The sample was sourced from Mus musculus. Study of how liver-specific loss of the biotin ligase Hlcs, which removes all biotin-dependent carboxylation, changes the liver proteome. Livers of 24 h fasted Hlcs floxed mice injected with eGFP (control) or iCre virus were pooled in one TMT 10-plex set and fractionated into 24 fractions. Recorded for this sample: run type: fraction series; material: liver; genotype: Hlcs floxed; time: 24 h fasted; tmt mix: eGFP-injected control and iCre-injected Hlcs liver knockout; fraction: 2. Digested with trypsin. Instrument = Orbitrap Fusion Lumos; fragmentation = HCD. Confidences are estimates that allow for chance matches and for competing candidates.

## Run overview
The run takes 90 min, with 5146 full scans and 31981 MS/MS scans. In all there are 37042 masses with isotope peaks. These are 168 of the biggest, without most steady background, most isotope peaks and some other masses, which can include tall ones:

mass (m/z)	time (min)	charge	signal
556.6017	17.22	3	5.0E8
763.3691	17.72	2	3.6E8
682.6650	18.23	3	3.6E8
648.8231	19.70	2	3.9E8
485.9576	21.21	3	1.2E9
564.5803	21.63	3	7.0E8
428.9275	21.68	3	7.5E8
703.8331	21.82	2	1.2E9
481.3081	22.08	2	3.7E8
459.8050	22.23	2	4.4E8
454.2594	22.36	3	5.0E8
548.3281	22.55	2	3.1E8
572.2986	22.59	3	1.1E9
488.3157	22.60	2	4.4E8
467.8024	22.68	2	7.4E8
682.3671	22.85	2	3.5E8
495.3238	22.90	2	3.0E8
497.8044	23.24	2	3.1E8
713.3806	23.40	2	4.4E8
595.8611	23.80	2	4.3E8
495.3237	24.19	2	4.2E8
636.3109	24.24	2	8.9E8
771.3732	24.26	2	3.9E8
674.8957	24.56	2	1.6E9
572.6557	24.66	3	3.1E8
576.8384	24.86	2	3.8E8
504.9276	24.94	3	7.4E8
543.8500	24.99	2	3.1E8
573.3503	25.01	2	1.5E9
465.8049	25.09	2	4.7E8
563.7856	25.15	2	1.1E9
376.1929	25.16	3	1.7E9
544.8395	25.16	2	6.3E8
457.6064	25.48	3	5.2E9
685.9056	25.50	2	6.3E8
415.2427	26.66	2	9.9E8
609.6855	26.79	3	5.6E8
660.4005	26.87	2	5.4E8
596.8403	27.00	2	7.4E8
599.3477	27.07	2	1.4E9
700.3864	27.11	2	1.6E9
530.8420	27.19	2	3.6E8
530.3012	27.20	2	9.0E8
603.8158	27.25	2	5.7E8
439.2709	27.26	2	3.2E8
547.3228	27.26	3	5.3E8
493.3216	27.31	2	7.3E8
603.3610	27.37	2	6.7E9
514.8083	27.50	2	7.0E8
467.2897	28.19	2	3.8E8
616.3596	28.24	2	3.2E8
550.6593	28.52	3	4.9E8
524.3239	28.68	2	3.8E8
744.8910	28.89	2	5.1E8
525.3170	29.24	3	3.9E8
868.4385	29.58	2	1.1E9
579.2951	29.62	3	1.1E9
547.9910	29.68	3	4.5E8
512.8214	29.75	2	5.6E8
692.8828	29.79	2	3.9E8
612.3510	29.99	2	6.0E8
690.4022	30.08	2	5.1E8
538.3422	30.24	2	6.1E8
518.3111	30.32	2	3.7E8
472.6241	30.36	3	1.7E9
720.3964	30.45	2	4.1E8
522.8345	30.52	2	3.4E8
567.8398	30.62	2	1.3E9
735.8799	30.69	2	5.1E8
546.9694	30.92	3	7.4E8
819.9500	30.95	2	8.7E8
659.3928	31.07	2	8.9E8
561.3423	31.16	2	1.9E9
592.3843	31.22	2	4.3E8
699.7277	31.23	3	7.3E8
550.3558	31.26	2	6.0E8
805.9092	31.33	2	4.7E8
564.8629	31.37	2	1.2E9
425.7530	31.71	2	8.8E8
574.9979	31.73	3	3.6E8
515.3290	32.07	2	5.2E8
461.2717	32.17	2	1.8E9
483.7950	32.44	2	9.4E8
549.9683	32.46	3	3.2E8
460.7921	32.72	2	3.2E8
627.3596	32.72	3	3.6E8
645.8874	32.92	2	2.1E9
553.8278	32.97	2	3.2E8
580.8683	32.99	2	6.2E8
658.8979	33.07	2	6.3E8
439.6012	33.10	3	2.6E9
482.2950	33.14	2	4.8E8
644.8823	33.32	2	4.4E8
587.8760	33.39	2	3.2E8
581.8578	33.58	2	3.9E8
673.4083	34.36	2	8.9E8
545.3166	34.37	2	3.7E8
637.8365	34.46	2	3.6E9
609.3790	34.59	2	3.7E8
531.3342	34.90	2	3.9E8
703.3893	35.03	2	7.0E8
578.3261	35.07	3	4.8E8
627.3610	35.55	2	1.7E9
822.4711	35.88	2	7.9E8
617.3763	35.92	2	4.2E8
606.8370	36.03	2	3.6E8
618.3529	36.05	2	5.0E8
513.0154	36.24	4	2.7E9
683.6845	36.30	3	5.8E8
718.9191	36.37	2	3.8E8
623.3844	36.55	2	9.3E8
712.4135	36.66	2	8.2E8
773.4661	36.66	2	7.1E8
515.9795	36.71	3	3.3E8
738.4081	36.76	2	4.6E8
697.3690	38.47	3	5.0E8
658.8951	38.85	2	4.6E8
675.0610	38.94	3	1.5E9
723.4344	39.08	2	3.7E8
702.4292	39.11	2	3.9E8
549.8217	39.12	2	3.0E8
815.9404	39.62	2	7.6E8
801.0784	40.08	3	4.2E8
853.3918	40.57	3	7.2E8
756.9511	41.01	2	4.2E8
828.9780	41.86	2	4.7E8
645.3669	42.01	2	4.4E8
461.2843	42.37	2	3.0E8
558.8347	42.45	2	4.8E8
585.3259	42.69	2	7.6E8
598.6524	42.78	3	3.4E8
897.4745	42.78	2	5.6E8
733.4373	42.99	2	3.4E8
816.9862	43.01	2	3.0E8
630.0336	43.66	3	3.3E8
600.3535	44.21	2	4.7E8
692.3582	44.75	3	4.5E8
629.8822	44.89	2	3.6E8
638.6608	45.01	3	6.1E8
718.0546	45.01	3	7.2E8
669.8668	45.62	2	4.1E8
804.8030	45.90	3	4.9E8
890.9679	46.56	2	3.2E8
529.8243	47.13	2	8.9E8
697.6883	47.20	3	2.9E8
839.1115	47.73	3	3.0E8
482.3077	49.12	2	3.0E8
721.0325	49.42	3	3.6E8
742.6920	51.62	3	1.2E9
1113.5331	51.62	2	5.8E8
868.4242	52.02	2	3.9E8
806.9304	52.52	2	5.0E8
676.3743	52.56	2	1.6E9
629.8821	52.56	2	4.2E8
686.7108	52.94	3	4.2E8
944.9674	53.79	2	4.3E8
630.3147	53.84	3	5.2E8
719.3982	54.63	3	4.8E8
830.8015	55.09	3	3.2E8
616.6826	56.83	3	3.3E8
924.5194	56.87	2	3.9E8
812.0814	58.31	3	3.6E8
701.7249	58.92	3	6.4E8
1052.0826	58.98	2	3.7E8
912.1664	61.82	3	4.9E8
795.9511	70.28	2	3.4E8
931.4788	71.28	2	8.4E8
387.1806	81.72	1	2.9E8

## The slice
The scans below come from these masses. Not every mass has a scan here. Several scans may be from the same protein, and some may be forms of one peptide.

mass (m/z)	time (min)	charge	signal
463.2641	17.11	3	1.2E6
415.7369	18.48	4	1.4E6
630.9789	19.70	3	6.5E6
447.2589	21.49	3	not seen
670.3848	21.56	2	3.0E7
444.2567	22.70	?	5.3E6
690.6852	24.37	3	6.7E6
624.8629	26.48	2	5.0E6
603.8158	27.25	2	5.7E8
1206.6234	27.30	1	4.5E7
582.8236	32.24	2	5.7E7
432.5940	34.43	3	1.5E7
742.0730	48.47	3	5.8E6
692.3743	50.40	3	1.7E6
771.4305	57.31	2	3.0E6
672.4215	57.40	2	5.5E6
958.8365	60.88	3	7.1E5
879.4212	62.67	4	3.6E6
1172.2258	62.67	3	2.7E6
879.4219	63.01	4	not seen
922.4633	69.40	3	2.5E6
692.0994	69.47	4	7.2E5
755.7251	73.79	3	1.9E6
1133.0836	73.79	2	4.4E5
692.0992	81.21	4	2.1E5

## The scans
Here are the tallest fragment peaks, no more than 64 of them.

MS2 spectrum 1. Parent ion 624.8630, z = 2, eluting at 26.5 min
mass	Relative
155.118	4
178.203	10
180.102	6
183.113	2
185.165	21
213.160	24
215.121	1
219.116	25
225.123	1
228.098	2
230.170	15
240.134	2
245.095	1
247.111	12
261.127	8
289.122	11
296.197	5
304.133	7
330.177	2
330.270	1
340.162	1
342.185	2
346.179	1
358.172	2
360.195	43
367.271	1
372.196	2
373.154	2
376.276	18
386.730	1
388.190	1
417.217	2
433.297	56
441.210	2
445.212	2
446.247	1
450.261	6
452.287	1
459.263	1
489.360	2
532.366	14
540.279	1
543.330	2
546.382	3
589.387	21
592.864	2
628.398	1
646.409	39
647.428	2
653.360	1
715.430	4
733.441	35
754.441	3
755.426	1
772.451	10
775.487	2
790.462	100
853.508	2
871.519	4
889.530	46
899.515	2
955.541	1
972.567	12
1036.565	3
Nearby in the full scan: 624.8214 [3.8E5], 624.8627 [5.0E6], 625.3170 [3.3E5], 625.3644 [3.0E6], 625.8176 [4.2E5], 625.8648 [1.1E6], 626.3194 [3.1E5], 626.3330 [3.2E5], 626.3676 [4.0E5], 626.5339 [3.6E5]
Marked peaks: 376.276 is y(1)+, 433.297 is y(2)+, 532.366 is y(3)+, 589.387 is y(4)+, 646.409 is y(5)+, 733.441 is y(6)+, 790.462 is y(7)+, 889.530 is y(8)+, 1036.565 is y(9)+, 213.160 is b(2)+, 360.195 is b(3)+, 459.263 is b(4)+, 715.430 is y(6)-H2O+, 772.451 is y(7)-H2O+, 386.730 is y(7)-H2O++, 871.519 is y(8)-H2O+, 972.567 is y(9)-CH4SO+, 296.197 is b(3)-CH4SO+, 342.185 is b(3)-H2O+, 452.287 is b(5)-CH4SO+, 653.360 is b(8)-CH4SO+, 185.165 is a(2)+, 592.864 is precursor-CH4SO++, 219.116 is internal-M[+15.9949]V-CO, 247.111 is internal-M[+15.9949]V, 261.127 is internal-IM[+15.9949], 304.133 is internal-M[+15.9949]VG, 417.217 is internal-IM[+15.9949]VG, 230.170 is intact tag
First choice: VIM[+15.9949]VGSGGVGK[+229.1629]
Reliability: very high, 99%
Alternatives: none
Source protein: Ras-related protein Ral-A (Rala, P63321) (or a close relative)

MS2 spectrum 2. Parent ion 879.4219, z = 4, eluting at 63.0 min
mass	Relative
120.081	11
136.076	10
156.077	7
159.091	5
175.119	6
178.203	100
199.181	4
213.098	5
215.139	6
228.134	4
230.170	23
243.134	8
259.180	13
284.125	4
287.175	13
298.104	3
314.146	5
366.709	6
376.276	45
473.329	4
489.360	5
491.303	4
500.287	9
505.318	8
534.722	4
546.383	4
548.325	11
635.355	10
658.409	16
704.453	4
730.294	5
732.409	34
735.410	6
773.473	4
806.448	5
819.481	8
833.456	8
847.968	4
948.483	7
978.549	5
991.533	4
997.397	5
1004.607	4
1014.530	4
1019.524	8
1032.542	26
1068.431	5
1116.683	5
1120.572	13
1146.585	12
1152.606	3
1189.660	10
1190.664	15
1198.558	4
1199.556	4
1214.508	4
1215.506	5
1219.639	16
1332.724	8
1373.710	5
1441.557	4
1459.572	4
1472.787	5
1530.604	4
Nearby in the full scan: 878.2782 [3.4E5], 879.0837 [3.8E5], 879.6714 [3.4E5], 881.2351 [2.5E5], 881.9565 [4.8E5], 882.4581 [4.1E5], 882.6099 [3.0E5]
Marked peaks: 376.276 is y(1)+, 491.303 is y(2)+, 548.325 is y(3)+, 635.355 is y(4)+, 732.409 is y(5)+, 366.709 is y(5)++, 833.456 is y(6)+, 948.483 is y(7)+, 1019.524 is y(8)+, 1214.508 is b(11)+, 735.410 is y(12)-H2O++, 298.104 is b(3)-H2O+, 997.397 is b(9)-H2O+, 1068.431 is b(10)-H2O+, 534.722 is b(10)-H2O++, 1441.557 is b(13)-NH3+, 230.170 is intact tag, 1215.506 is b(11)+ 13C
First choice: EEGGENRDQAQEDAQVAAEILEIADTPSGDK[+229.1629]
Reliability: high, 90%
Alternatives: none
Source protein: Annexin A6 (Anxa6, P14824)

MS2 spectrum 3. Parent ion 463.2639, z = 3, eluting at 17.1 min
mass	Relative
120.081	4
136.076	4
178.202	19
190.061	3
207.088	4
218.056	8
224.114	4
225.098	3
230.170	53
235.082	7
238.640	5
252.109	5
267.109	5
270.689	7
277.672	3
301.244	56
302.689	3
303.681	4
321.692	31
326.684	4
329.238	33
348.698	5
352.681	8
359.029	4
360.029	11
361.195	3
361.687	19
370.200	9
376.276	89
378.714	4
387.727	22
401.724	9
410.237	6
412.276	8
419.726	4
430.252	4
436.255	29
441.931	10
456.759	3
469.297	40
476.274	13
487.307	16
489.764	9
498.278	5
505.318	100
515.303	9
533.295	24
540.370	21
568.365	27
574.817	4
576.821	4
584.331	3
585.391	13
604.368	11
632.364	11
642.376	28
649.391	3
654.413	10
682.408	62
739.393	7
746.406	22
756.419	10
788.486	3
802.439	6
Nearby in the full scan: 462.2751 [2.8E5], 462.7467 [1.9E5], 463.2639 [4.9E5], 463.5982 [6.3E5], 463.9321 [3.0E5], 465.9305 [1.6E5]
Marked peaks: 376.276 is y(1)+, 505.318 is y(2)+, 642.376 is y(3)+, 321.692 is y(3)++, 756.419 is y(4)+, 378.714 is y(4)++, 456.759 is y(6)++, 329.238 is b(1)+, 476.274 is b(2)+, 533.295 is b(3)+, 632.364 is b(4)+, 746.406 is b(5)+, 487.307 is y(2)-H2O+, 739.393 is y(4)-NH3+, 370.200 is y(4)-NH3++, 412.276 is b(2)-CH4SO+, 469.297 is b(3)-CH4SO+, 568.365 is b(4)-CH4SO+, 682.408 is b(5)-CH4SO+, 301.244 is a(1)+, 604.368 is a(4)+, 441.931 is precursor-CH4SO+++, 224.114 is internal-NH-CO, 252.109 is internal-NH, 267.109 is internal-HE, 230.170 is intact tag
First choice: [+229.1629]-VM[+15.9949]GVNHEK[+229.1629]
Reliability: very high, 99%
Alternatives: none
Source protein: Glyceraldehyde-3-phosphate dehydrogenase (Gapdh, P16858)

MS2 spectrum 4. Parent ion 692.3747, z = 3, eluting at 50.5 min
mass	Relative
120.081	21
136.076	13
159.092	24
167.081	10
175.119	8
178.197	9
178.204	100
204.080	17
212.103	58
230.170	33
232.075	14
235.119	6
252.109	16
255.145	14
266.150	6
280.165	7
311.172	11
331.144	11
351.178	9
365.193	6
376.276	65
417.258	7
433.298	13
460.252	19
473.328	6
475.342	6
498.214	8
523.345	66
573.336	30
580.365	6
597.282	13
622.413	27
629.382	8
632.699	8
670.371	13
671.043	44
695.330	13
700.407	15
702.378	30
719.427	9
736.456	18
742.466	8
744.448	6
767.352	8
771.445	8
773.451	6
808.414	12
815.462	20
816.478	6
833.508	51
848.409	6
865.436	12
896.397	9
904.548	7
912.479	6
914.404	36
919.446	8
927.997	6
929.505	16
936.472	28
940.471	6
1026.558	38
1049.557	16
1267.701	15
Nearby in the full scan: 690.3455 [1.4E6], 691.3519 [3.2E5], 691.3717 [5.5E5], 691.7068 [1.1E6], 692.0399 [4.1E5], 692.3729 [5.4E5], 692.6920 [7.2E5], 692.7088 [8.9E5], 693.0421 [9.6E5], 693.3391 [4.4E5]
Marked peaks: 175.119 is y(1)+, 460.252 is y(4)+, 573.336 is y(5)+, 702.378 is y(6)+, 815.462 is y(7)+, 929.505 is y(8)+, 1026.558 is y(9)+, 1267.701 is y(12)+, 232.075 is b(2)+, 331.144 is b(3)+, 695.330 is b(6)+, 808.414 is b(7)+, 865.436 is b(8)+, 936.472 is b(9)+, 1049.557 is b(10)+, 255.145 is y(2)-NH3+, 912.479 is y(8)-NH3+, 848.409 is b(8)-NH3+, 919.446 is b(9)-NH3+, 204.080 is a(2)+, 365.193 is internal-LNH
First choice: C[+57.0215]AVLNHLGALPNIELTSPR
Reliability: very high, 99%
Alternatives: none
Source protein: Monoacylglycerol lipase ABHD2 (Abhd2, Q9QXM0)

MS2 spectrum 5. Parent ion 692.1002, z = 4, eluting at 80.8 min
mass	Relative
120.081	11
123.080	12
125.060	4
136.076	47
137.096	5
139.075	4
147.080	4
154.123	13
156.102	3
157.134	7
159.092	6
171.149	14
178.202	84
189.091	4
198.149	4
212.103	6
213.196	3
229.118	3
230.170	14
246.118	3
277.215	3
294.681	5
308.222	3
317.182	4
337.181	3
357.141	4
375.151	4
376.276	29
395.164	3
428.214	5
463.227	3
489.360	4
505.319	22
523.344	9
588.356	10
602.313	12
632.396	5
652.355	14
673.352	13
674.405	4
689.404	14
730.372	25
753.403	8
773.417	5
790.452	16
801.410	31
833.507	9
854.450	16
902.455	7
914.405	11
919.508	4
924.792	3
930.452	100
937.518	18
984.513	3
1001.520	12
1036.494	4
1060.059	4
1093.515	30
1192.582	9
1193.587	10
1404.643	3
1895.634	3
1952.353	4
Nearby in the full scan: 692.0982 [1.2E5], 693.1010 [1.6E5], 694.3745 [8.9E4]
Marked peaks: 376.276 is y(1)+, 505.319 is y(2)+, 652.355 is y(3)+, 753.403 is y(4)+, 854.450 is y(5)+, 1001.520 is y(6)+, 602.313 is b(3)+, 673.352 is b(4)+, 730.372 is b(5)+, 801.410 is b(6)+, 930.452 is b(7)+, 1093.515 is b(8)+, 1192.582 is b(9)+, 588.356 is y(3)-CH4SO+, 689.404 is y(4)-CH4SO+, 790.452 is y(5)-CH4SO+, 937.518 is y(6)-CH4SO+, 773.417 is a(6)+, 902.455 is a(7)+, 229.118 is internal-VE, 375.151 is internal-ESTG, 120.081 is imm. F, 136.076 is imm. Y, 159.092 is imm. W, 230.170 is intact tag, 1193.587 is b(9)+ 13C
First choice: [+229.1629]-WGEAGAEYVVESTGVFTTM[+15.9949]EK[+229.1629]
Reliability: very high, 99%
Alternatives: none
Source protein: Glyceraldehyde-3-phosphate dehydrogenase (Gapdh, P16858)

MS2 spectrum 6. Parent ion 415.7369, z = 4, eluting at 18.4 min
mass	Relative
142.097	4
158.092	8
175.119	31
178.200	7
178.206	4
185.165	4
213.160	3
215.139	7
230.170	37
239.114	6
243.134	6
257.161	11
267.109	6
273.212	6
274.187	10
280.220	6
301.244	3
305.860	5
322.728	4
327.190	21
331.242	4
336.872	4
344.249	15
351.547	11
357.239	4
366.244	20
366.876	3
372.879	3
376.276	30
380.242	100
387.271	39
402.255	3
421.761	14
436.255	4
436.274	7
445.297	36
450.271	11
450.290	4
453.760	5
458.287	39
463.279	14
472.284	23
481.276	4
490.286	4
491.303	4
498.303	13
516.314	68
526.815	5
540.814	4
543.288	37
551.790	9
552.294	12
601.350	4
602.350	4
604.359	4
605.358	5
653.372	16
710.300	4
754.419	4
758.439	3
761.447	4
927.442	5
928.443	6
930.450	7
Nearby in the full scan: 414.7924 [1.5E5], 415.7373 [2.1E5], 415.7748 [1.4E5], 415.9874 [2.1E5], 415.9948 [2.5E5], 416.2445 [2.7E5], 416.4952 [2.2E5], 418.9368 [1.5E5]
Marked peaks: 175.119 is y(1)+, 274.187 is y(2)+, 387.271 is y(3)+, 516.314 is y(4)+, 653.372 is y(5)+, 327.190 is y(5)++, 754.419 is y(6)+, 322.728 is b(2)++, 380.242 is b(3)++, 453.760 is b(4)++, 158.092 is y(1)-NH3+, 257.161 is y(2)-NH3+, 498.303 is y(4)-H2O+, 185.165 is internal-LV-CO, 213.160 is internal-LV, 215.139 is internal-EL-CO, 239.114 is internal-TH, 243.134 is internal-EL, 267.109 is internal-HE, 230.170 is intact tag
First choice: [+229.1629]-K[+229.1629]GDM[+15.9949]THELVR
Reliability: very high, 99%
Alternatives: none
Source protein: Tensin-1 (Tns1, E9Q0S6)

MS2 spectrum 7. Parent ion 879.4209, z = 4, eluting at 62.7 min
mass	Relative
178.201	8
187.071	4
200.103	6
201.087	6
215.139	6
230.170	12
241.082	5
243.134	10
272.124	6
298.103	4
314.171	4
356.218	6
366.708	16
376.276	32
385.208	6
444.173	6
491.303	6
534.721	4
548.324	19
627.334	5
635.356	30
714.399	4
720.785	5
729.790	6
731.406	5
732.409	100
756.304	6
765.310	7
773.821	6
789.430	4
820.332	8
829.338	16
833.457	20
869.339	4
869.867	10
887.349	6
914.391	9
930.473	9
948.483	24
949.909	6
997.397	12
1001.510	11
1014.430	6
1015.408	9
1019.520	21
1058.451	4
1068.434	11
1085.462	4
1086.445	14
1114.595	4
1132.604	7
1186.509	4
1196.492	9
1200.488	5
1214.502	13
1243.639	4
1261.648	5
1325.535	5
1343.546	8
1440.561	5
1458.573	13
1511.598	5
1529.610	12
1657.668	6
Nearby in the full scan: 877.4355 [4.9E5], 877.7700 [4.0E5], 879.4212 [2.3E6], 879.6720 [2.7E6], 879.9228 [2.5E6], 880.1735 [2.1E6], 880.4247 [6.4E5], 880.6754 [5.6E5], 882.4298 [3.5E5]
Same precursor as scan 2 and at about the same time. The peaks in common include that scan's y(2)+, y(3)+, y(4)+, y(5)+, y(5)++, y(6)+, y(7)+ and y(8)+.
Marked peaks: 376.276 is y(1)+, 491.303 is y(2)+, 548.324 is y(3)+, 635.356 is y(4)+, 732.409 is y(5)+, 366.708 is y(5)++, 833.457 is y(6)+, 948.483 is y(7)+, 1019.520 is y(8)+, 1132.604 is y(9)+, 1261.648 is y(10)+, 887.349 is b(8)+, 1015.408 is b(9)+, 1086.445 is b(10)+, 1214.502 is b(11)+, 1343.546 is b(12)+, 1458.573 is b(13)+, 729.790 is b(13)++, 1529.610 is b(14)+, 765.310 is b(14)++, 1657.668 is b(15)+, 829.338 is b(15)++, 914.391 is b(17)++, 949.909 is b(18)++, 1014.430 is b(19)++, 714.399 is y(5)-H2O+, 930.473 is y(7)-H2O+, 1001.510 is y(8)-H2O+, 1114.595 is y(9)-H2O+, 1243.639 is y(10)-H2O+, 241.082 is b(2)-H2O+, 298.103 is b(3)-H2O+, 869.339 is b(8)-H2O+, 997.397 is b(9)-H2O+, 1068.434 is b(10)-H2O+, 534.721 is b(10)-H2O++, 1196.492 is b(11)-H2O+, 1325.535 is b(12)-H2O+, 1440.561 is b(13)-H2O+, 720.785 is b(13)-H2O++, 1511.598 is b(14)-H2O+, 756.304 is b(14)-H2O++, 820.332 is b(15)-H2O++, 869.867 is b(16)-H2O++, 1058.451 is a(10)+, 1186.509 is a(11)+, 187.071 is internal-EG, 200.103 is internal-QA, 201.087 is internal-AE, 215.139 is internal-EI-CO, 243.134 is internal-EI, 272.124 is internal-AAE, 314.171 is internal-AEI, 356.218 is internal-EIL, 385.208 is internal-AAEI, 444.173 is internal-AQED, 230.170 is intact tag
First choice: EEGGENRDQAQEDAQVAAEILEIADTPSGDK[+229.1629]
Reliability: very high, 99%
Alternatives: none
Source protein: Annexin A6 (Anxa6, P14824)

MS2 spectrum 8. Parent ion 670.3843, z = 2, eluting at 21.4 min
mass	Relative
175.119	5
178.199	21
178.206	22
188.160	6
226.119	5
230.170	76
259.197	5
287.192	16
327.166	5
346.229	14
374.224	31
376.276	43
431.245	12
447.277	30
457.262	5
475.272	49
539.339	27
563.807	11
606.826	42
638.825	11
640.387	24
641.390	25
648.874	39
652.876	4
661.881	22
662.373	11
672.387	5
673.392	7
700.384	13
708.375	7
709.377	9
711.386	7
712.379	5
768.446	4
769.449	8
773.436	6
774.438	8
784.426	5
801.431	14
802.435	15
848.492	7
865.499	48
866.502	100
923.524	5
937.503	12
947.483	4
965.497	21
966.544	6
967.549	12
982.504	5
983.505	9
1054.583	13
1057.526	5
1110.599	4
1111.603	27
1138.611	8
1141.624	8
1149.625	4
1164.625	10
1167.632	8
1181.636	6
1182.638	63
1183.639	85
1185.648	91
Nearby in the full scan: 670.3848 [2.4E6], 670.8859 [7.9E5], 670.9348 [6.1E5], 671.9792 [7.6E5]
Marked peaks: 376.276 is y(1)+, 539.339 is y(2)+, 640.387 is y(3)+, 768.446 is y(4)+, 865.499 is y(5)+, 966.544 is y(6)+, 287.192 is b(1)+, 374.224 is b(2)+, 475.272 is b(3)+, 700.384 is b(5)+, 801.431 is b(6)+, 457.262 is b(3)-H2O+, 259.197 is a(1)+, 346.229 is a(2)+, 447.277 is a(3)+, 672.387 is a(5)+, 773.436 is a(6)+, 327.166 is internal-TPQ, 230.170 is intact tag
First choice: [+229.1629]-GSTPQTYK[+229.1629]
Reliability: very high, 99%
Alternatives: none
Source protein: Immunoglobulin heavy constant mu (Ighm, P01872)

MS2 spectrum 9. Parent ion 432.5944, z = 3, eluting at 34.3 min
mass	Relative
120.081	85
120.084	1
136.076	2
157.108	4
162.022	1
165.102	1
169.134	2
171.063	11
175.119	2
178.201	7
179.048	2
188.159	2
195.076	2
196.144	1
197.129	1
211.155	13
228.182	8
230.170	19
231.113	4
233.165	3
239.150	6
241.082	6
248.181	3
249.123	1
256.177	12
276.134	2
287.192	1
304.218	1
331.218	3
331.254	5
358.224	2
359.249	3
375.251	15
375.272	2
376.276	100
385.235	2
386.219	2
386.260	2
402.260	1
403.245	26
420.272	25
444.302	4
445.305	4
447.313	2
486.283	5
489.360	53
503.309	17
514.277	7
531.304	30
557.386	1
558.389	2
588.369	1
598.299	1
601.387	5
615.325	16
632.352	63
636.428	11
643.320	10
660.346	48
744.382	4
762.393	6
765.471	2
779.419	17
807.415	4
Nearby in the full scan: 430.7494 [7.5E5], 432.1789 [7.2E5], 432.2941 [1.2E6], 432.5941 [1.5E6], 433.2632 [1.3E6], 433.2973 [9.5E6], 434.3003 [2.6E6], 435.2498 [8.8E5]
Marked peaks: 376.276 is y(1)+, 489.360 is y(2)+, 636.428 is y(3)+, 765.471 is y(4)+, 256.177 is b(2)+, 403.245 is b(3)+, 531.304 is b(4)+, 660.346 is b(5)+, 807.415 is b(6)+, 359.249 is y(1)-NH3+, 239.150 is b(2)-NH3+, 120.081 is b(2)-NH3++, 385.235 is b(3)-H2O+, 386.219 is b(3)-NH3+, 514.277 is b(4)-NH3+, 643.320 is b(5)-NH3+, 228.182 is a(2)+, 375.251 is a(3)+, 503.309 is a(4)+, 632.352 is a(5)+, 779.419 is a(6)+, 276.134 is internal-FQ, 230.170 is intact tag
First choice: RVFQEFIK[+229.1629]
Reliability: very high, 99%
Alternatives: none
Source protein: Annexin A6 (Anxa6, P14824)

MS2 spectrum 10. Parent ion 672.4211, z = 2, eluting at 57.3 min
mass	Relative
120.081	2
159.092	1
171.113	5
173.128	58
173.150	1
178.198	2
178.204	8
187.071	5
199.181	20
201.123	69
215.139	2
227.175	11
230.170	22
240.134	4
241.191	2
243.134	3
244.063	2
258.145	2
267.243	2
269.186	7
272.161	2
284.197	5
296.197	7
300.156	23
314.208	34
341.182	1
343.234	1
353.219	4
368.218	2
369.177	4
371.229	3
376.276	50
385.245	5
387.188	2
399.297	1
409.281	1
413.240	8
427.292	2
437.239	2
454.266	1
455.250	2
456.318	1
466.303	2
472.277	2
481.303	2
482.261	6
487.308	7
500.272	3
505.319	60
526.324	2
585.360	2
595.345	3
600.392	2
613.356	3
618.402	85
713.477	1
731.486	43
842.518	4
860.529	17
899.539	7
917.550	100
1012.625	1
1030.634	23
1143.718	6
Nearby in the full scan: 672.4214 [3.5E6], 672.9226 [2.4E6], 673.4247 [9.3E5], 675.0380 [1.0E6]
Marked peaks: 376.276 is y(1)+, 505.319 is y(2)+, 618.402 is y(3)+, 731.486 is y(4)+, 860.529 is y(5)+, 917.550 is y(6)+, 1030.634 is y(7)+, 1143.718 is y(8)+, 201.123 is b(2)+, 314.208 is b(3)+, 427.292 is b(4)+, 613.356 is b(6)+, 487.308 is y(2)-H2O+, 600.392 is y(3)-H2O+, 713.477 is y(4)-H2O+, 842.518 is y(5)-H2O+, 899.539 is y(6)-H2O+, 1012.625 is y(7)-H2O+, 296.197 is b(3)-H2O+, 409.281 is b(4)-H2O+, 466.303 is b(5)-H2O+, 595.345 is b(6)-H2O+, 173.128 is a(2)+, 399.297 is a(4)+, 585.360 is a(6)+, 171.113 is internal-IG, 187.071 is internal-GE, 199.181 is internal-IL-CO, 215.139 is internal-EI-CO, 227.175 is internal-IL, 243.134 is internal-EI, 284.197 is internal-LIG, 300.156 is internal-IGE, 413.240 is internal-LIGE, 230.170 is intact tag
First choice: SILIGEILEK[+229.1629]
Reliability: very high, 99%
Alternatives: none
Source protein: mRNA cap guanine-N(7) methyltransferase (Rnmt, Q9D0L8)

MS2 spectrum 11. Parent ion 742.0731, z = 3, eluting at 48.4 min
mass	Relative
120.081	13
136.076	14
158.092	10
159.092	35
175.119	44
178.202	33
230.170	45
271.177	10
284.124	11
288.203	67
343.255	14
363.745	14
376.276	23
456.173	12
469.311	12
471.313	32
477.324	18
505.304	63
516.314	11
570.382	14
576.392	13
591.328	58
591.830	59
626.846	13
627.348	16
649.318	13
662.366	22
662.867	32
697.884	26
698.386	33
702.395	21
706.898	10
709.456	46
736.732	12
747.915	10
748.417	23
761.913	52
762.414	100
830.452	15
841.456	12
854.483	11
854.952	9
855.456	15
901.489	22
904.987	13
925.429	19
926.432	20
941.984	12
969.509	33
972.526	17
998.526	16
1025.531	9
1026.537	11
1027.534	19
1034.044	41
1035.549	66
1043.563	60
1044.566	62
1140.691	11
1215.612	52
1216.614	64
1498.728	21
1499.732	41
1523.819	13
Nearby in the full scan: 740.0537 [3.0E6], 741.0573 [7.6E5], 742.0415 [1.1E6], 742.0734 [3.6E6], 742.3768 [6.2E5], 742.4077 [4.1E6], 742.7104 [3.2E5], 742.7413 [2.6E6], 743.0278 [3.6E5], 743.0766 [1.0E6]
Marked peaks: 175.119 is y(1)+, 288.203 is y(2)+, 516.314 is y(4)+, 702.395 is y(5)+, 830.452 is y(6)+, 901.489 is y(7)+, 972.526 is y(8)+, 1043.563 is y(9)+, 1215.612 is y(11)+, 1498.728 is y(14)+, 343.255 is b(1)+, 471.313 is b(2)+, 570.382 is b(3)+, 363.745 is b(4)++, 505.304 is b(7)++, 591.328 is b(9)++, 626.846 is b(10)++, 662.366 is b(11)++, 697.884 is b(12)++, 761.913 is b(13)++, 854.952 is b(14)++, 158.092 is y(1)-NH3+, 271.177 is y(2)-NH3+, 1026.537 is y(9)-NH3+, 709.456 is b(4)-NH3+, 284.124 is internal-PAD, 456.173 is internal-PADGD, 159.092 is imm. W, 230.170 is intact tag, 591.830 is b(9)++ 13C, 627.348 is b(10)++ 13C, 662.867 is b(11)++ 13C, 698.386 is b(12)++ 13C, 855.456 is b(14)++ 13C, 1044.566 is y(9)+ 13C, 1216.614 is y(11)+ 13C
First choice: [+229.1629]-LQVRPADGDAAAQWVEIR
Reliability: very high, 99%
Alternatives: none
Source protein: D-aminoacyl-tRNA deacylase 2 (Dtd2, Q8BHA3)

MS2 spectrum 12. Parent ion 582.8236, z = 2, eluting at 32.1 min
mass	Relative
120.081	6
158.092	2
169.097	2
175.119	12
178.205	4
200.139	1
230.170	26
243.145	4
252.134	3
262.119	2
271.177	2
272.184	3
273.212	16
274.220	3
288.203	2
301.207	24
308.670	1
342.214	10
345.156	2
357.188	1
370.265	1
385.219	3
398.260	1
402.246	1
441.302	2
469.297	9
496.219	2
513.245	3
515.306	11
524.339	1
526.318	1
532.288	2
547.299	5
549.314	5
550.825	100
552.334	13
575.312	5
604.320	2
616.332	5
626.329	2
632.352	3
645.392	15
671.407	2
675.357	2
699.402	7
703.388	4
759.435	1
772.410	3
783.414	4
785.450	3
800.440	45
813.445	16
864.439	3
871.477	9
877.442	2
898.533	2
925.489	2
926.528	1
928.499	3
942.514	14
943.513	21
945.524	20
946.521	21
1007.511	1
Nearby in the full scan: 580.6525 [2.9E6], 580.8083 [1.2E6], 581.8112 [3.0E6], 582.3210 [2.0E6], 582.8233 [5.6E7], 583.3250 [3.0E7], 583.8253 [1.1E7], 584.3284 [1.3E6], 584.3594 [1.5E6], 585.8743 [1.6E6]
Marked peaks: 175.119 is y(1)+, 288.203 is y(2)+, 402.246 is y(3)+, 549.314 is y(4)+, 864.439 is y(7)+, 301.207 is b(1)+, 398.260 is b(2)+, 469.297 is b(3)+, 616.332 is b(4)+, 877.442 is b(6)+, 158.092 is y(1)-NH3+, 271.177 is y(2)-NH3+, 385.219 is y(3)-NH3+, 532.288 is y(4)-NH3+, 632.352 is y(5)-CH4SO+, 703.388 is y(6)-CH4SO+, 800.440 is y(7)-CH4SO+, 552.334 is b(4)-CH4SO+, 699.402 is b(5)-CH4SO+, 813.445 is b(6)-CH4SO+, 926.528 is b(7)-CH4SO+, 273.212 is a(1)+, 370.265 is a(2)+, 441.302 is a(3)+, 550.825 is precursor-CH4SO++, 120.081 is imm. F, 230.170 is intact tag
First choice: [+229.1629]-APAM[+15.9949]FNIR
Reliability: very high, 99%
Alternatives: none
Source protein: Small ribosomal subunit protein eS1 (Rps3a, P97351)

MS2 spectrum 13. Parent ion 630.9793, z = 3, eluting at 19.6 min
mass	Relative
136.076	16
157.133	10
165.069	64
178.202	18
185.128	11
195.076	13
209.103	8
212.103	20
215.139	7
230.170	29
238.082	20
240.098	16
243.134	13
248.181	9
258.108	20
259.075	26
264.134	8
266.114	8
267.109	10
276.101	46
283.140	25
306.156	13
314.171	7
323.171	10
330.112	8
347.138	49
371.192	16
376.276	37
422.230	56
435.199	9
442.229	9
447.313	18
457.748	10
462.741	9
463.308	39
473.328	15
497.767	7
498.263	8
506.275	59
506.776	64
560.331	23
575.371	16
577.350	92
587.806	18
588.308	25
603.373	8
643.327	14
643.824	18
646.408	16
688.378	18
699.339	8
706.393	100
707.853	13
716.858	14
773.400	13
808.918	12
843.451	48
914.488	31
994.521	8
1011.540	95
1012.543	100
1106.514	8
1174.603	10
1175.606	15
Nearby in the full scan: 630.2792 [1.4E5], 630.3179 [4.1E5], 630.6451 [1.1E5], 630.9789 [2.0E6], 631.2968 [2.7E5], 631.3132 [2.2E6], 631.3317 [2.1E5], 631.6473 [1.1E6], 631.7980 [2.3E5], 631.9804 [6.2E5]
Marked peaks: 376.276 is y(1)+, 463.308 is y(2)+, 577.350 is y(3)+, 706.393 is y(4)+, 843.451 is y(5)+, 422.230 is y(5)++, 914.488 is y(6)+, 457.748 is y(6)++, 1011.540 is y(7)+, 506.275 is y(7)++, 1174.603 is y(8)+, 587.806 is y(8)++, 276.101 is b(2)+, 347.138 is b(3)+, 688.378 is y(4)-H2O+, 994.521 is y(7)-NH3+, 497.767 is y(7)-NH3++, 643.327 is y(9)-NH3++, 212.103 is b(2)-CH4SO+, 259.075 is b(2)-NH3+, 283.140 is b(3)-CH4SO+, 330.112 is b(3)-NH3+, 157.133 is internal-AL-CO, 185.128 is internal-AL, 209.103 is internal-AH, 215.139 is internal-LE-CO, 240.098 is internal-EQ-H2O, 243.134 is internal-LE, 258.108 is internal-EQ, 267.109 is internal-HE, 306.156 is internal-PAH, 314.171 is internal-ALE, 371.192 is internal-LEQ, 435.199 is internal-PAHE, 442.229 is internal-QALE, 136.076 is imm. Y, 230.170 is intact tag, 506.776 is y(7)++ 13C, 588.308 is y(8)++ 13C, 643.824 is y(9)-NH3++ 13C, 1012.543 is y(7)+ 13C
First choice: M[+15.9949]QALEQYPAHENSK[+229.1629]
Reliability: very high, 99%
Alternatives: none
Source protein: mRNA cap guanine-N(7) methyltransferase (Rnmt, Q9D0L8)

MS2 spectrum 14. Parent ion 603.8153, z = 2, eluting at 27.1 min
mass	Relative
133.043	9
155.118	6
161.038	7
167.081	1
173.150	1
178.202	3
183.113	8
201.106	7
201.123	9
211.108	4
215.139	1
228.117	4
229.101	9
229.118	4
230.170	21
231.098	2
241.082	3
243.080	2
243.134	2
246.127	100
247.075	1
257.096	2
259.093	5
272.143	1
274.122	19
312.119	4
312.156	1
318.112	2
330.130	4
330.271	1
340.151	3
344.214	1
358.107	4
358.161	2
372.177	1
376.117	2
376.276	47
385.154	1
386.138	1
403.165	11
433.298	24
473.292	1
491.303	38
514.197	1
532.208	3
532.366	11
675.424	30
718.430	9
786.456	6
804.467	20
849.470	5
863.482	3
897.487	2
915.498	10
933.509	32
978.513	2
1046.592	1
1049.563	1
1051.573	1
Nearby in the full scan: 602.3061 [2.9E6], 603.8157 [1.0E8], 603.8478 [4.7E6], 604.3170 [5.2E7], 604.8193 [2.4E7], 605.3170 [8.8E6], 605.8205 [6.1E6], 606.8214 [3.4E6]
Marked peaks: 376.276 is y(1)+, 978.513 is y(6)+, 229.118 is b(2)+, 211.108 is b(2)-H2O+, 201.123 is a(2)+, 230.170 is intact tag
First choice: [+42.0106]-SVNMDELK[+229.1629]
Reliability: high, 90%
Alternatives: none
Source protein: UBA-like domain-containing protein 1 (Ubald1, Q6P3B2)

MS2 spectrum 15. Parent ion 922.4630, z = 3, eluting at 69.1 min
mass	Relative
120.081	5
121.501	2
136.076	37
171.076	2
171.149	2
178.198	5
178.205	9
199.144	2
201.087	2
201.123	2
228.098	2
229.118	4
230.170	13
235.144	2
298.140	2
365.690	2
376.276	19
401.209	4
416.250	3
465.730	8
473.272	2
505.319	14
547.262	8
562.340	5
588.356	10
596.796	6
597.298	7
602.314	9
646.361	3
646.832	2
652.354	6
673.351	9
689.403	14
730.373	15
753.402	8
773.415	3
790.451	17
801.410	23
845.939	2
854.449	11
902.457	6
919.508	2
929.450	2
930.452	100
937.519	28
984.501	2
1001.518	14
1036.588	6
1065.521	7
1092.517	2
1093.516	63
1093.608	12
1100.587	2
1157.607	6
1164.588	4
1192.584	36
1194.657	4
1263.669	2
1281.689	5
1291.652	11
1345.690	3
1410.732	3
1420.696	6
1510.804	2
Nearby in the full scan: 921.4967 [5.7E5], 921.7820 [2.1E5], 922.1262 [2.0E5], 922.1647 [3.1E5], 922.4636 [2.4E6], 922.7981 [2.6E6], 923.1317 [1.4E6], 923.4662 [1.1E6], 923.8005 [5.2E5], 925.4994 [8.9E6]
The same neutral mass as scan 5, in a different charge state, but 12 min earlier. Shared peaks include that scan's b(8)+, b(9)+, y(1)+, y(2)+, y(3)+, y(4)+, y(5)+ and y(6)+.
Marked peaks: 376.276 is y(1)+, 505.319 is y(2)+, 652.354 is y(3)+, 753.402 is y(4)+, 854.449 is y(5)+, 1001.518 is y(6)+, 1100.587 is y(7)+, 1157.607 is y(8)+, 1345.690 is y(10)+, 416.250 is b(1)+, 473.272 is b(2)+, 602.314 is b(3)+, 673.351 is b(4)+, 730.373 is b(5)+, 801.410 is b(6)+, 930.452 is b(7)+, 1093.516 is b(8)+, 1192.584 is b(9)+, 1291.652 is b(10)+, 1420.696 is b(11)+, 588.356 is y(3)-CH4SO+, 689.403 is y(4)-CH4SO+, 790.451 is y(5)-CH4SO+, 937.519 is y(6)-CH4SO+, 984.501 is y(6)-NH3+, 1036.588 is y(7)-CH4SO+, 1093.608 is y(8)-CH4SO+, 1194.657 is y(9)-CH4SO+, 1281.689 is y(10)-CH4SO+, 1410.732 is y(11)-CH4SO+, 773.415 is a(6)+, 902.457 is a(7)+, 1065.521 is a(8)+, 1164.588 is a(9)+, 171.149 is internal-VV-CO, 199.144 is internal-VV, 201.087 is internal-EA, 201.123 is internal-VE-CO, 229.118 is internal-VE, 120.081 is imm. F, 136.076 is imm. Y, 230.170 is intact tag
First choice: [+229.1629]-WGEAGAEYVVESTGVFTTM[+15.9949]EK[+229.1629]
Reliability: very high, 99%
Alternatives: none
Source protein: Glyceraldehyde-3-phosphate dehydrogenase (Gapdh, P16858)

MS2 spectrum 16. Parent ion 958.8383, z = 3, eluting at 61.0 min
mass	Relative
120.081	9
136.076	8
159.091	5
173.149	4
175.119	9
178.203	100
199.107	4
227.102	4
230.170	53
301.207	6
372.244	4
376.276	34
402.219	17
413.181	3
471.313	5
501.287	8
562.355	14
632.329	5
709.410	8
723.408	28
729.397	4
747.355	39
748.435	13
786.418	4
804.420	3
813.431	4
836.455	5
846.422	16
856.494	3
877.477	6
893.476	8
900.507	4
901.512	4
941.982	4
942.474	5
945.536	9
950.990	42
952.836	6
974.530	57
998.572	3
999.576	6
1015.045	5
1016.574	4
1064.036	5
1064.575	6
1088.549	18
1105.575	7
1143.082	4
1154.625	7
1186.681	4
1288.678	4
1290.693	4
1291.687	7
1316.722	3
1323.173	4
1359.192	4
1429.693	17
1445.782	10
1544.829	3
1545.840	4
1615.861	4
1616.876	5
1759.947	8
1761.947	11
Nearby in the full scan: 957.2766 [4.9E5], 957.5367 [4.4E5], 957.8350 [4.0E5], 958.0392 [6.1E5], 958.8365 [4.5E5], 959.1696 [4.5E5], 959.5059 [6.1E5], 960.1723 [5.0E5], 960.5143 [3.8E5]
Marked peaks: 376.276 is y(1)+, 562.355 is y(2)+, 748.435 is y(3)+, 877.477 is y(4)+, 974.530 is y(5)+, 1429.693 is y(9)+, 1015.045 is y(12)++, 1064.575 is y(13)++, 402.219 is b(2)+, 501.287 is b(3)+, 632.329 is b(4)+, 747.355 is b(5)+, 846.422 is b(6)+, 1088.549 is b(8)+, 723.408 is b(9)++, 836.455 is b(11)++, 893.476 is b(12)++, 950.990 is b(13)++, 1064.036 is b(15)++, 941.982 is b(13)-H2O++, 942.474 is b(13)-NH3++, 952.836 is precursor-H2O+++, 199.107 is internal-PE-CO, 227.102 is internal-PE, 413.181 is internal-PEW, 159.091 is imm. W, 230.170 is intact tag
First choice: [+229.1629]-GDVMDVIEK[+229.1629]PENDPEWWK[+229.1629]
Reliability: very high, 99%
Alternatives: none
Source protein: SH2/SH3 adapter protein Nck1 (Nck1, Q99M51)

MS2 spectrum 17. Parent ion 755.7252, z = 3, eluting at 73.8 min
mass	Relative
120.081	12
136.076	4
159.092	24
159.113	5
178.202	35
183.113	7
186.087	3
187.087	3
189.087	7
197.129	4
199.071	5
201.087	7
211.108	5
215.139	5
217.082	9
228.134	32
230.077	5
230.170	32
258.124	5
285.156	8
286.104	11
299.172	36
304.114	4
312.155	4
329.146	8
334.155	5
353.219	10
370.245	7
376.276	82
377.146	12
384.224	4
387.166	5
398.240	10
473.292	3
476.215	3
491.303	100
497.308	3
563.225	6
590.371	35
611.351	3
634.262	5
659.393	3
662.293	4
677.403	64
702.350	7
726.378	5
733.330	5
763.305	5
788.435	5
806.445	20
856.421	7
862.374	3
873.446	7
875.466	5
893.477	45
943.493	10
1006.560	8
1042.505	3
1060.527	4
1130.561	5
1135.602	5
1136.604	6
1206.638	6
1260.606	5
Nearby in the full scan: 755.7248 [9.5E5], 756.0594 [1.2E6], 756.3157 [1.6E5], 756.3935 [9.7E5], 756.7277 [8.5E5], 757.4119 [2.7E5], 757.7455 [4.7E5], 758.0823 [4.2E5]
Marked peaks: 376.276 is y(1)+, 491.303 is y(2)+, 590.371 is y(3)+, 677.403 is y(4)+, 806.445 is y(5)+, 893.477 is y(6)+, 1006.560 is y(7)+, 1135.602 is y(8)+, 1206.638 is y(9)+, 228.134 is b(2)+, 299.172 is b(3)+, 398.240 is b(4)+, 497.308 is b(5)+, 611.351 is b(6)+, 726.378 is b(7)+, 873.446 is b(8)+, 1130.561 is b(10)+, 473.292 is y(2)-H2O+, 659.393 is y(4)-H2O+, 788.435 is y(5)-H2O+, 875.466 is y(6)-H2O+, 211.108 is b(2)-NH3+, 856.421 is b(8)-NH3+, 1042.505 is b(9)-NH3+, 370.245 is a(4)+, 186.087 is internal-NA, 189.087 is internal-SE-CO, 199.071 is internal-SE-H2O, 201.087 is internal-AE, 217.082 is internal-SE, 230.077 is internal-ND, 258.124 is internal-WA, 285.156 is internal-NAV, 286.104 is internal-SES-H2O, 304.114 is internal-SES, 329.146 is internal-VND, 334.155 is internal-FW, 377.146 is internal-NDF, 384.224 is internal-NAVV, 387.166 is internal-WAE, 476.215 is internal-VNDF, 563.225 is internal-NDFW, 120.081 is imm. F, 159.092 is imm. W, 230.170 is intact tag, 1136.604 is y(8)+ 13C
First choice: LNAVVNDFWAEISESVDK[+229.1629]
Reliability: very high, 99%
Alternatives: none
Source protein: 26S proteasome non-ATPase regulatory subunit 1 (Psmd1, Q3TXS7)

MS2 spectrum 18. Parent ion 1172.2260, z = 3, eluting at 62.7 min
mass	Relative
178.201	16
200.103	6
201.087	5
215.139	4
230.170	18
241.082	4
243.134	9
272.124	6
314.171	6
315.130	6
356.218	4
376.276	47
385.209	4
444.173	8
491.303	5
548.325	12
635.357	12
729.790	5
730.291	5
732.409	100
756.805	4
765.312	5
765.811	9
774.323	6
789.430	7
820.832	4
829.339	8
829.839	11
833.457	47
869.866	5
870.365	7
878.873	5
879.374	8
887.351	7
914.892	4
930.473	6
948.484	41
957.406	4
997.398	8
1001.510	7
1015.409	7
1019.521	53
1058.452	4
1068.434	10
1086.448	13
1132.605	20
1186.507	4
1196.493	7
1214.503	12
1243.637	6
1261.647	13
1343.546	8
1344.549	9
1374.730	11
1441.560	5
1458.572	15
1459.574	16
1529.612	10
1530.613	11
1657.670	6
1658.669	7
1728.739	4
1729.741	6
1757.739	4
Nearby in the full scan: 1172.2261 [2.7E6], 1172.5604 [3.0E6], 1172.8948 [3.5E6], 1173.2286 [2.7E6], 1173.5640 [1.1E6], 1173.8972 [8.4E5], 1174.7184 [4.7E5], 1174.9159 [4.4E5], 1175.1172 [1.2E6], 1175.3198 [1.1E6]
Same neutral mass as scan 7, in a different charge state and at about the same time. Recurring here: that scan's y(3)+, y(4)+, y(5)+, y(6)+, y(7)+, y(8)+, y(9)+ and y(10)+.
Marked peaks: 376.276 is y(1)+, 491.303 is y(2)+, 548.325 is y(3)+, 635.357 is y(4)+, 732.409 is y(5)+, 833.457 is y(6)+, 948.484 is y(7)+, 1019.521 is y(8)+, 1132.605 is y(9)+, 1261.647 is y(10)+, 1374.730 is y(11)+, 887.351 is b(8)+, 1015.409 is b(9)+, 1086.448 is b(10)+, 1214.503 is b(11)+, 1343.546 is b(12)+, 1458.572 is b(13)+, 729.790 is b(13)++, 1529.612 is b(14)+, 765.312 is b(14)++, 1657.670 is b(15)+, 829.339 is b(15)++, 878.873 is b(16)++, 930.473 is y(7)-H2O+, 1001.510 is y(8)-H2O+, 1243.637 is y(10)-H2O+, 241.082 is b(2)-H2O+, 997.398 is b(9)-H2O+, 1068.434 is b(10)-H2O+, 1196.493 is b(11)-H2O+, 1441.560 is b(13)-NH3+, 820.832 is b(15)-NH3++, 869.866 is b(16)-H2O++, 870.365 is b(16)-NH3++, 1058.452 is a(10)+, 1186.507 is a(11)+, 200.103 is internal-QA, 201.087 is internal-AE, 215.139 is internal-EI-CO, 243.134 is internal-EI, 272.124 is internal-AAE, 314.171 is internal-AEI, 315.130 is internal-DQA, 356.218 is internal-EIL, 385.209 is internal-AAEI, 444.173 is internal-AQED, 230.170 is intact tag, 730.291 is b(13)++ 13C, 765.811 is b(14)++ 13C, 829.839 is b(15)++ 13C, 879.374 is b(16)++ 13C, 1344.549 is b(12)+ 13C, 1459.574 is b(13)+ 13C, 1530.613 is b(14)+ 13C, 1658.669 is b(15)+ 13C
First choice: EEGGENRDQAQEDAQVAAEILEIADTPSGDK[+229.1629]
Reliability: very high, 99%
Alternatives: none
Source protein: Annexin A6 (Anxa6, P14824)

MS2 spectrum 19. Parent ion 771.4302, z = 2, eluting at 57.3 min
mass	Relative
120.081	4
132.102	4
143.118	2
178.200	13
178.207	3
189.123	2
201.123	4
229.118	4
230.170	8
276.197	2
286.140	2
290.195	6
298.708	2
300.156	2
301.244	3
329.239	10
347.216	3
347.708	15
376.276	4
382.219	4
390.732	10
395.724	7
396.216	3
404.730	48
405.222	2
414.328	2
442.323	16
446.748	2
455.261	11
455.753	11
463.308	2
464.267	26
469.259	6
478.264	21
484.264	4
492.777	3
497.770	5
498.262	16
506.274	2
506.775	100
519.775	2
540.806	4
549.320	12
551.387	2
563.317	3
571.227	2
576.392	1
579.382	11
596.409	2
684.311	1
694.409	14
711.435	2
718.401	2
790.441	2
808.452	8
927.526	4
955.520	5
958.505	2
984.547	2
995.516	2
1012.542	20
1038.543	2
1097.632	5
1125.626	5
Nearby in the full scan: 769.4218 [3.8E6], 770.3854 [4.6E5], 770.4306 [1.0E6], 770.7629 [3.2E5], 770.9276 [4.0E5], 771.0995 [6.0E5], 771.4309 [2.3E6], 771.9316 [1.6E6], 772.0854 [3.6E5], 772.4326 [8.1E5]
Marked peaks: 132.102 is y(1)+, 189.123 is y(2)+, 329.239 is b(1)+, 442.323 is b(2)+, 579.382 is b(3)+, 694.409 is b(4)+, 808.452 is b(5)+, 955.520 is b(6)+, 478.264 is b(6)++, 1012.542 is b(7)+, 506.775 is b(7)++, 1125.626 is b(8)+, 563.317 is b(8)++, 300.156 is y(3)-H2O+, 790.441 is b(5)-H2O+, 469.259 is b(6)-H2O++, 995.516 is b(7)-NH3+, 497.770 is b(7)-H2O++, 498.262 is b(7)-NH3++, 301.244 is a(1)+, 414.328 is a(2)+, 551.387 is a(3)+, 927.526 is a(6)+, 984.547 is a(7)+, 1097.632 is a(8)+, 201.123 is internal-VE-CO, 229.118 is internal-VE, 286.140 is internal-VEG, 120.081 is imm. F, 230.170 is intact tag
First choice: [+229.1629]-VIHDNFGIVEGL
Reliability: very high, 99%
Alternatives: none
Source protein: Glyceraldehyde-3-phosphate dehydrogenase (Gapdh, P16858)

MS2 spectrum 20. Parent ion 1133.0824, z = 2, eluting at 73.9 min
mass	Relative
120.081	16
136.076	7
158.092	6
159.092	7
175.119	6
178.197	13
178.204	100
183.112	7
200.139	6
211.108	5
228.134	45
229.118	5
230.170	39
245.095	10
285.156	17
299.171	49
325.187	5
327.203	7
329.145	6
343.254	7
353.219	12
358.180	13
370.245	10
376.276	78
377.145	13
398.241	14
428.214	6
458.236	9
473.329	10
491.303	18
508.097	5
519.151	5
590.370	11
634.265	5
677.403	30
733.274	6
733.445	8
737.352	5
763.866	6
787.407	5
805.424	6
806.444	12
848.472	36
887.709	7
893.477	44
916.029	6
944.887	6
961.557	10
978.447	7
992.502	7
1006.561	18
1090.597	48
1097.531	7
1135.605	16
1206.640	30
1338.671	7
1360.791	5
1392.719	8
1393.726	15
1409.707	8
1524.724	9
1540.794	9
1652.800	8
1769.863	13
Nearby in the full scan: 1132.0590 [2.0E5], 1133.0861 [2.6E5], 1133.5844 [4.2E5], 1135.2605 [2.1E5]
Same neutral mass as scan 17, in a different charge state and at about the same time. Shared peaks include that scan's y(2)+, y(3)+, y(4)+, y(5)+, y(6)+, y(7)+, y(8)+ and y(9)+.
Marked peaks: 376.276 is y(1)+, 491.303 is y(2)+, 590.370 is y(3)+, 677.403 is y(4)+, 806.444 is y(5)+, 893.477 is y(6)+, 1006.561 is y(7)+, 1135.605 is y(8)+, 1206.640 is y(9)+, 1392.719 is y(10)+, 228.134 is b(2)+, 299.171 is b(3)+, 398.241 is b(4)+, 211.108 is b(2)-NH3+, 200.139 is a(2)+, 370.245 is a(4)+, 285.156 is internal-NAV, 329.145 is internal-VND, 377.145 is internal-NDF, 428.214 is internal-VVND, 120.081 is imm. F, 159.092 is imm. W, 230.170 is intact tag
First choice: LNAVVNDFWAEISESVDK[+229.1629]
Reliability: very high, 99%
Alternatives: none
Source protein: 26S proteasome non-ATPase regulatory subunit 1 (Psmd1, Q3TXS7)

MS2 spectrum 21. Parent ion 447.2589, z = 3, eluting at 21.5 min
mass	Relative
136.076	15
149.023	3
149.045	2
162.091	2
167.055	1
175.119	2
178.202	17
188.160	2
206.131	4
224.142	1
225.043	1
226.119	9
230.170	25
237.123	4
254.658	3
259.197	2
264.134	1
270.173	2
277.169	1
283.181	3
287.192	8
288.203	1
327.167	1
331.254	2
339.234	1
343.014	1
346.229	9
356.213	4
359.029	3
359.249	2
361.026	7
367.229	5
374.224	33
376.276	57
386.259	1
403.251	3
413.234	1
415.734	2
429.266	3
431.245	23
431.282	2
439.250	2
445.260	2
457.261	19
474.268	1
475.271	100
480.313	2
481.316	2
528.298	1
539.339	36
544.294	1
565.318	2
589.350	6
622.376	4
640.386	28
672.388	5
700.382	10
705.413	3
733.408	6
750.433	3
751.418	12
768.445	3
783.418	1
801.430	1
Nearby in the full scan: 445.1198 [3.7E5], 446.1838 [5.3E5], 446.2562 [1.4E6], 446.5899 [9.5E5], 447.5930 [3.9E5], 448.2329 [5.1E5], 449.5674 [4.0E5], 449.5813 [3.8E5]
The same neutral mass as scan 8, at another charge and at about the same time. Recurring here: scan 8's b(2)+, b(3)+, b(5)+, b(6)+, y(1)+, y(2)+, y(3)+ and y(4)+.
Marked peaks: 376.276 is y(1)+, 539.339 is y(2)+, 270.173 is y(2)++, 640.386 is y(3)+, 768.445 is y(4)+, 287.192 is b(1)+, 374.224 is b(2)+, 475.271 is b(3)+, 700.382 is b(5)+, 801.430 is b(6)+, 359.249 is y(1)-NH3+, 622.376 is y(3)-H2O+, 750.433 is y(4)-H2O+, 751.418 is y(4)-NH3+, 356.213 is b(2)-H2O+, 457.261 is b(3)-H2O+, 783.418 is b(6)-H2O+, 259.197 is a(1)+, 346.229 is a(2)+, 672.388 is a(5)+, 226.119 is internal-PQ, 327.167 is internal-TPQ, 136.076 is imm. Y, 230.170 is intact tag
First choice: [+229.1629]-GSTPQTYK[+229.1629]
Reliability: very high, 99%
Alternatives: none
Source protein: Immunoglobulin heavy constant mu (Ighm, P01872)

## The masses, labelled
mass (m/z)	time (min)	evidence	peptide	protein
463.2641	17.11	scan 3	[+229.1629]-VM[+15.9949]GVNHEK[+229.1629]	Gapdh
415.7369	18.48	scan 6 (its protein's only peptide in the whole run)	[+229.1629]-K[+229.1629]GDM[+15.9949]THELVR	Tns1 (rests on one peptide)
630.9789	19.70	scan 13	M[+15.9949]QALEQYPAHENSK[+229.1629]	Rnmt
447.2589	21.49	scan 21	[+229.1629]-GSTPQTYK[+229.1629]	Ighm
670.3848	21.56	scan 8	[+229.1629]-GSTPQTYK[+229.1629]	Ighm
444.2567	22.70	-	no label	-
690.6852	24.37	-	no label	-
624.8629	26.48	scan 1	VIM[+15.9949]VGSGGVGK[+229.1629]	Rala (or a close relative)
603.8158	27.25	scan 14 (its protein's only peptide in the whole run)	[+42.0106]-SVNMDELK[+229.1629]	Ubald1 (rests on one peptide)
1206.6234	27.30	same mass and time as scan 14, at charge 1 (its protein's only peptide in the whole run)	[+42.0106]-SVNMDELK[+229.1629]	Ubald1 (rests on one peptide)
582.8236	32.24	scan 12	[+229.1629]-APAM[+15.9949]FNIR	Rps3a
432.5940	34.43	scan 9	RVFQEFIK[+229.1629]	Anxa6
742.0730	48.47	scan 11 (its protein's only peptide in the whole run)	[+229.1629]-LQVRPADGDAAAQWVEIR	Dtd2 (rests on one peptide)
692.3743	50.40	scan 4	C[+57.0215]AVLNHLGALPNIELTSPR	Abhd2
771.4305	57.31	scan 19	[+229.1629]-VIHDNFGIVEGL	Gapdh
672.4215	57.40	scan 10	SILIGEILEK[+229.1629]	Rnmt
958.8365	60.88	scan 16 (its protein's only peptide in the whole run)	[+229.1629]-GDVMDVIEK[+229.1629]PENDPEWWK[+229.1629]	Nck1 (rests on one peptide)
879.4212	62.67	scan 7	EEGGENRDQAQEDAQVAAEILEIADTPSGDK[+229.1629]	Anxa6
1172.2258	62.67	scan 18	EEGGENRDQAQEDAQVAAEILEIADTPSGDK[+229.1629]	Anxa6
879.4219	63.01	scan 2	EEGGENRDQAQEDAQVAAEILEIADTPSGDK[+229.1629]	Anxa6
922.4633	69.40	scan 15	[+229.1629]-WGEAGAEYVVESTGVFTTM[+15.9949]EK[+229.1629]	Gapdh
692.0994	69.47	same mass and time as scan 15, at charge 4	[+229.1629]-WGEAGAEYVVESTGVFTTM[+15.9949]EK[+229.1629]	Gapdh
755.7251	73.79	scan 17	LNAVVNDFWAEISESVDK[+229.1629]	Psmd1
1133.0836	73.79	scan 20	LNAVVNDFWAEISESVDK[+229.1629]	Psmd1
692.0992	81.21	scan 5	[+229.1629]-WGEAGAEYVVESTGVFTTM[+15.9949]EK[+229.1629]	Gapdh

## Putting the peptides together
- Scans 2, 7, 9 and 18: 2 peptides of Annexin A6 (Anxa6, P14824). These scans cover residues 510-540 and 561-568 of its 673 residues.
- Scans 3, 5, 15 and 19: 3 peptides of Glyceraldehyde-3-phosphate dehydrogenase (Gapdh, P16858). These scans cover residues 85-105, 130-137 and 161-172 of its 333 residues.
- Scans 10 and 13: 2 peptides of mRNA cap guanine-N(7) methyltransferase (Rnmt, Q9D0L8). These scans cover residues 170-179 and 404-417 of its 465 residues.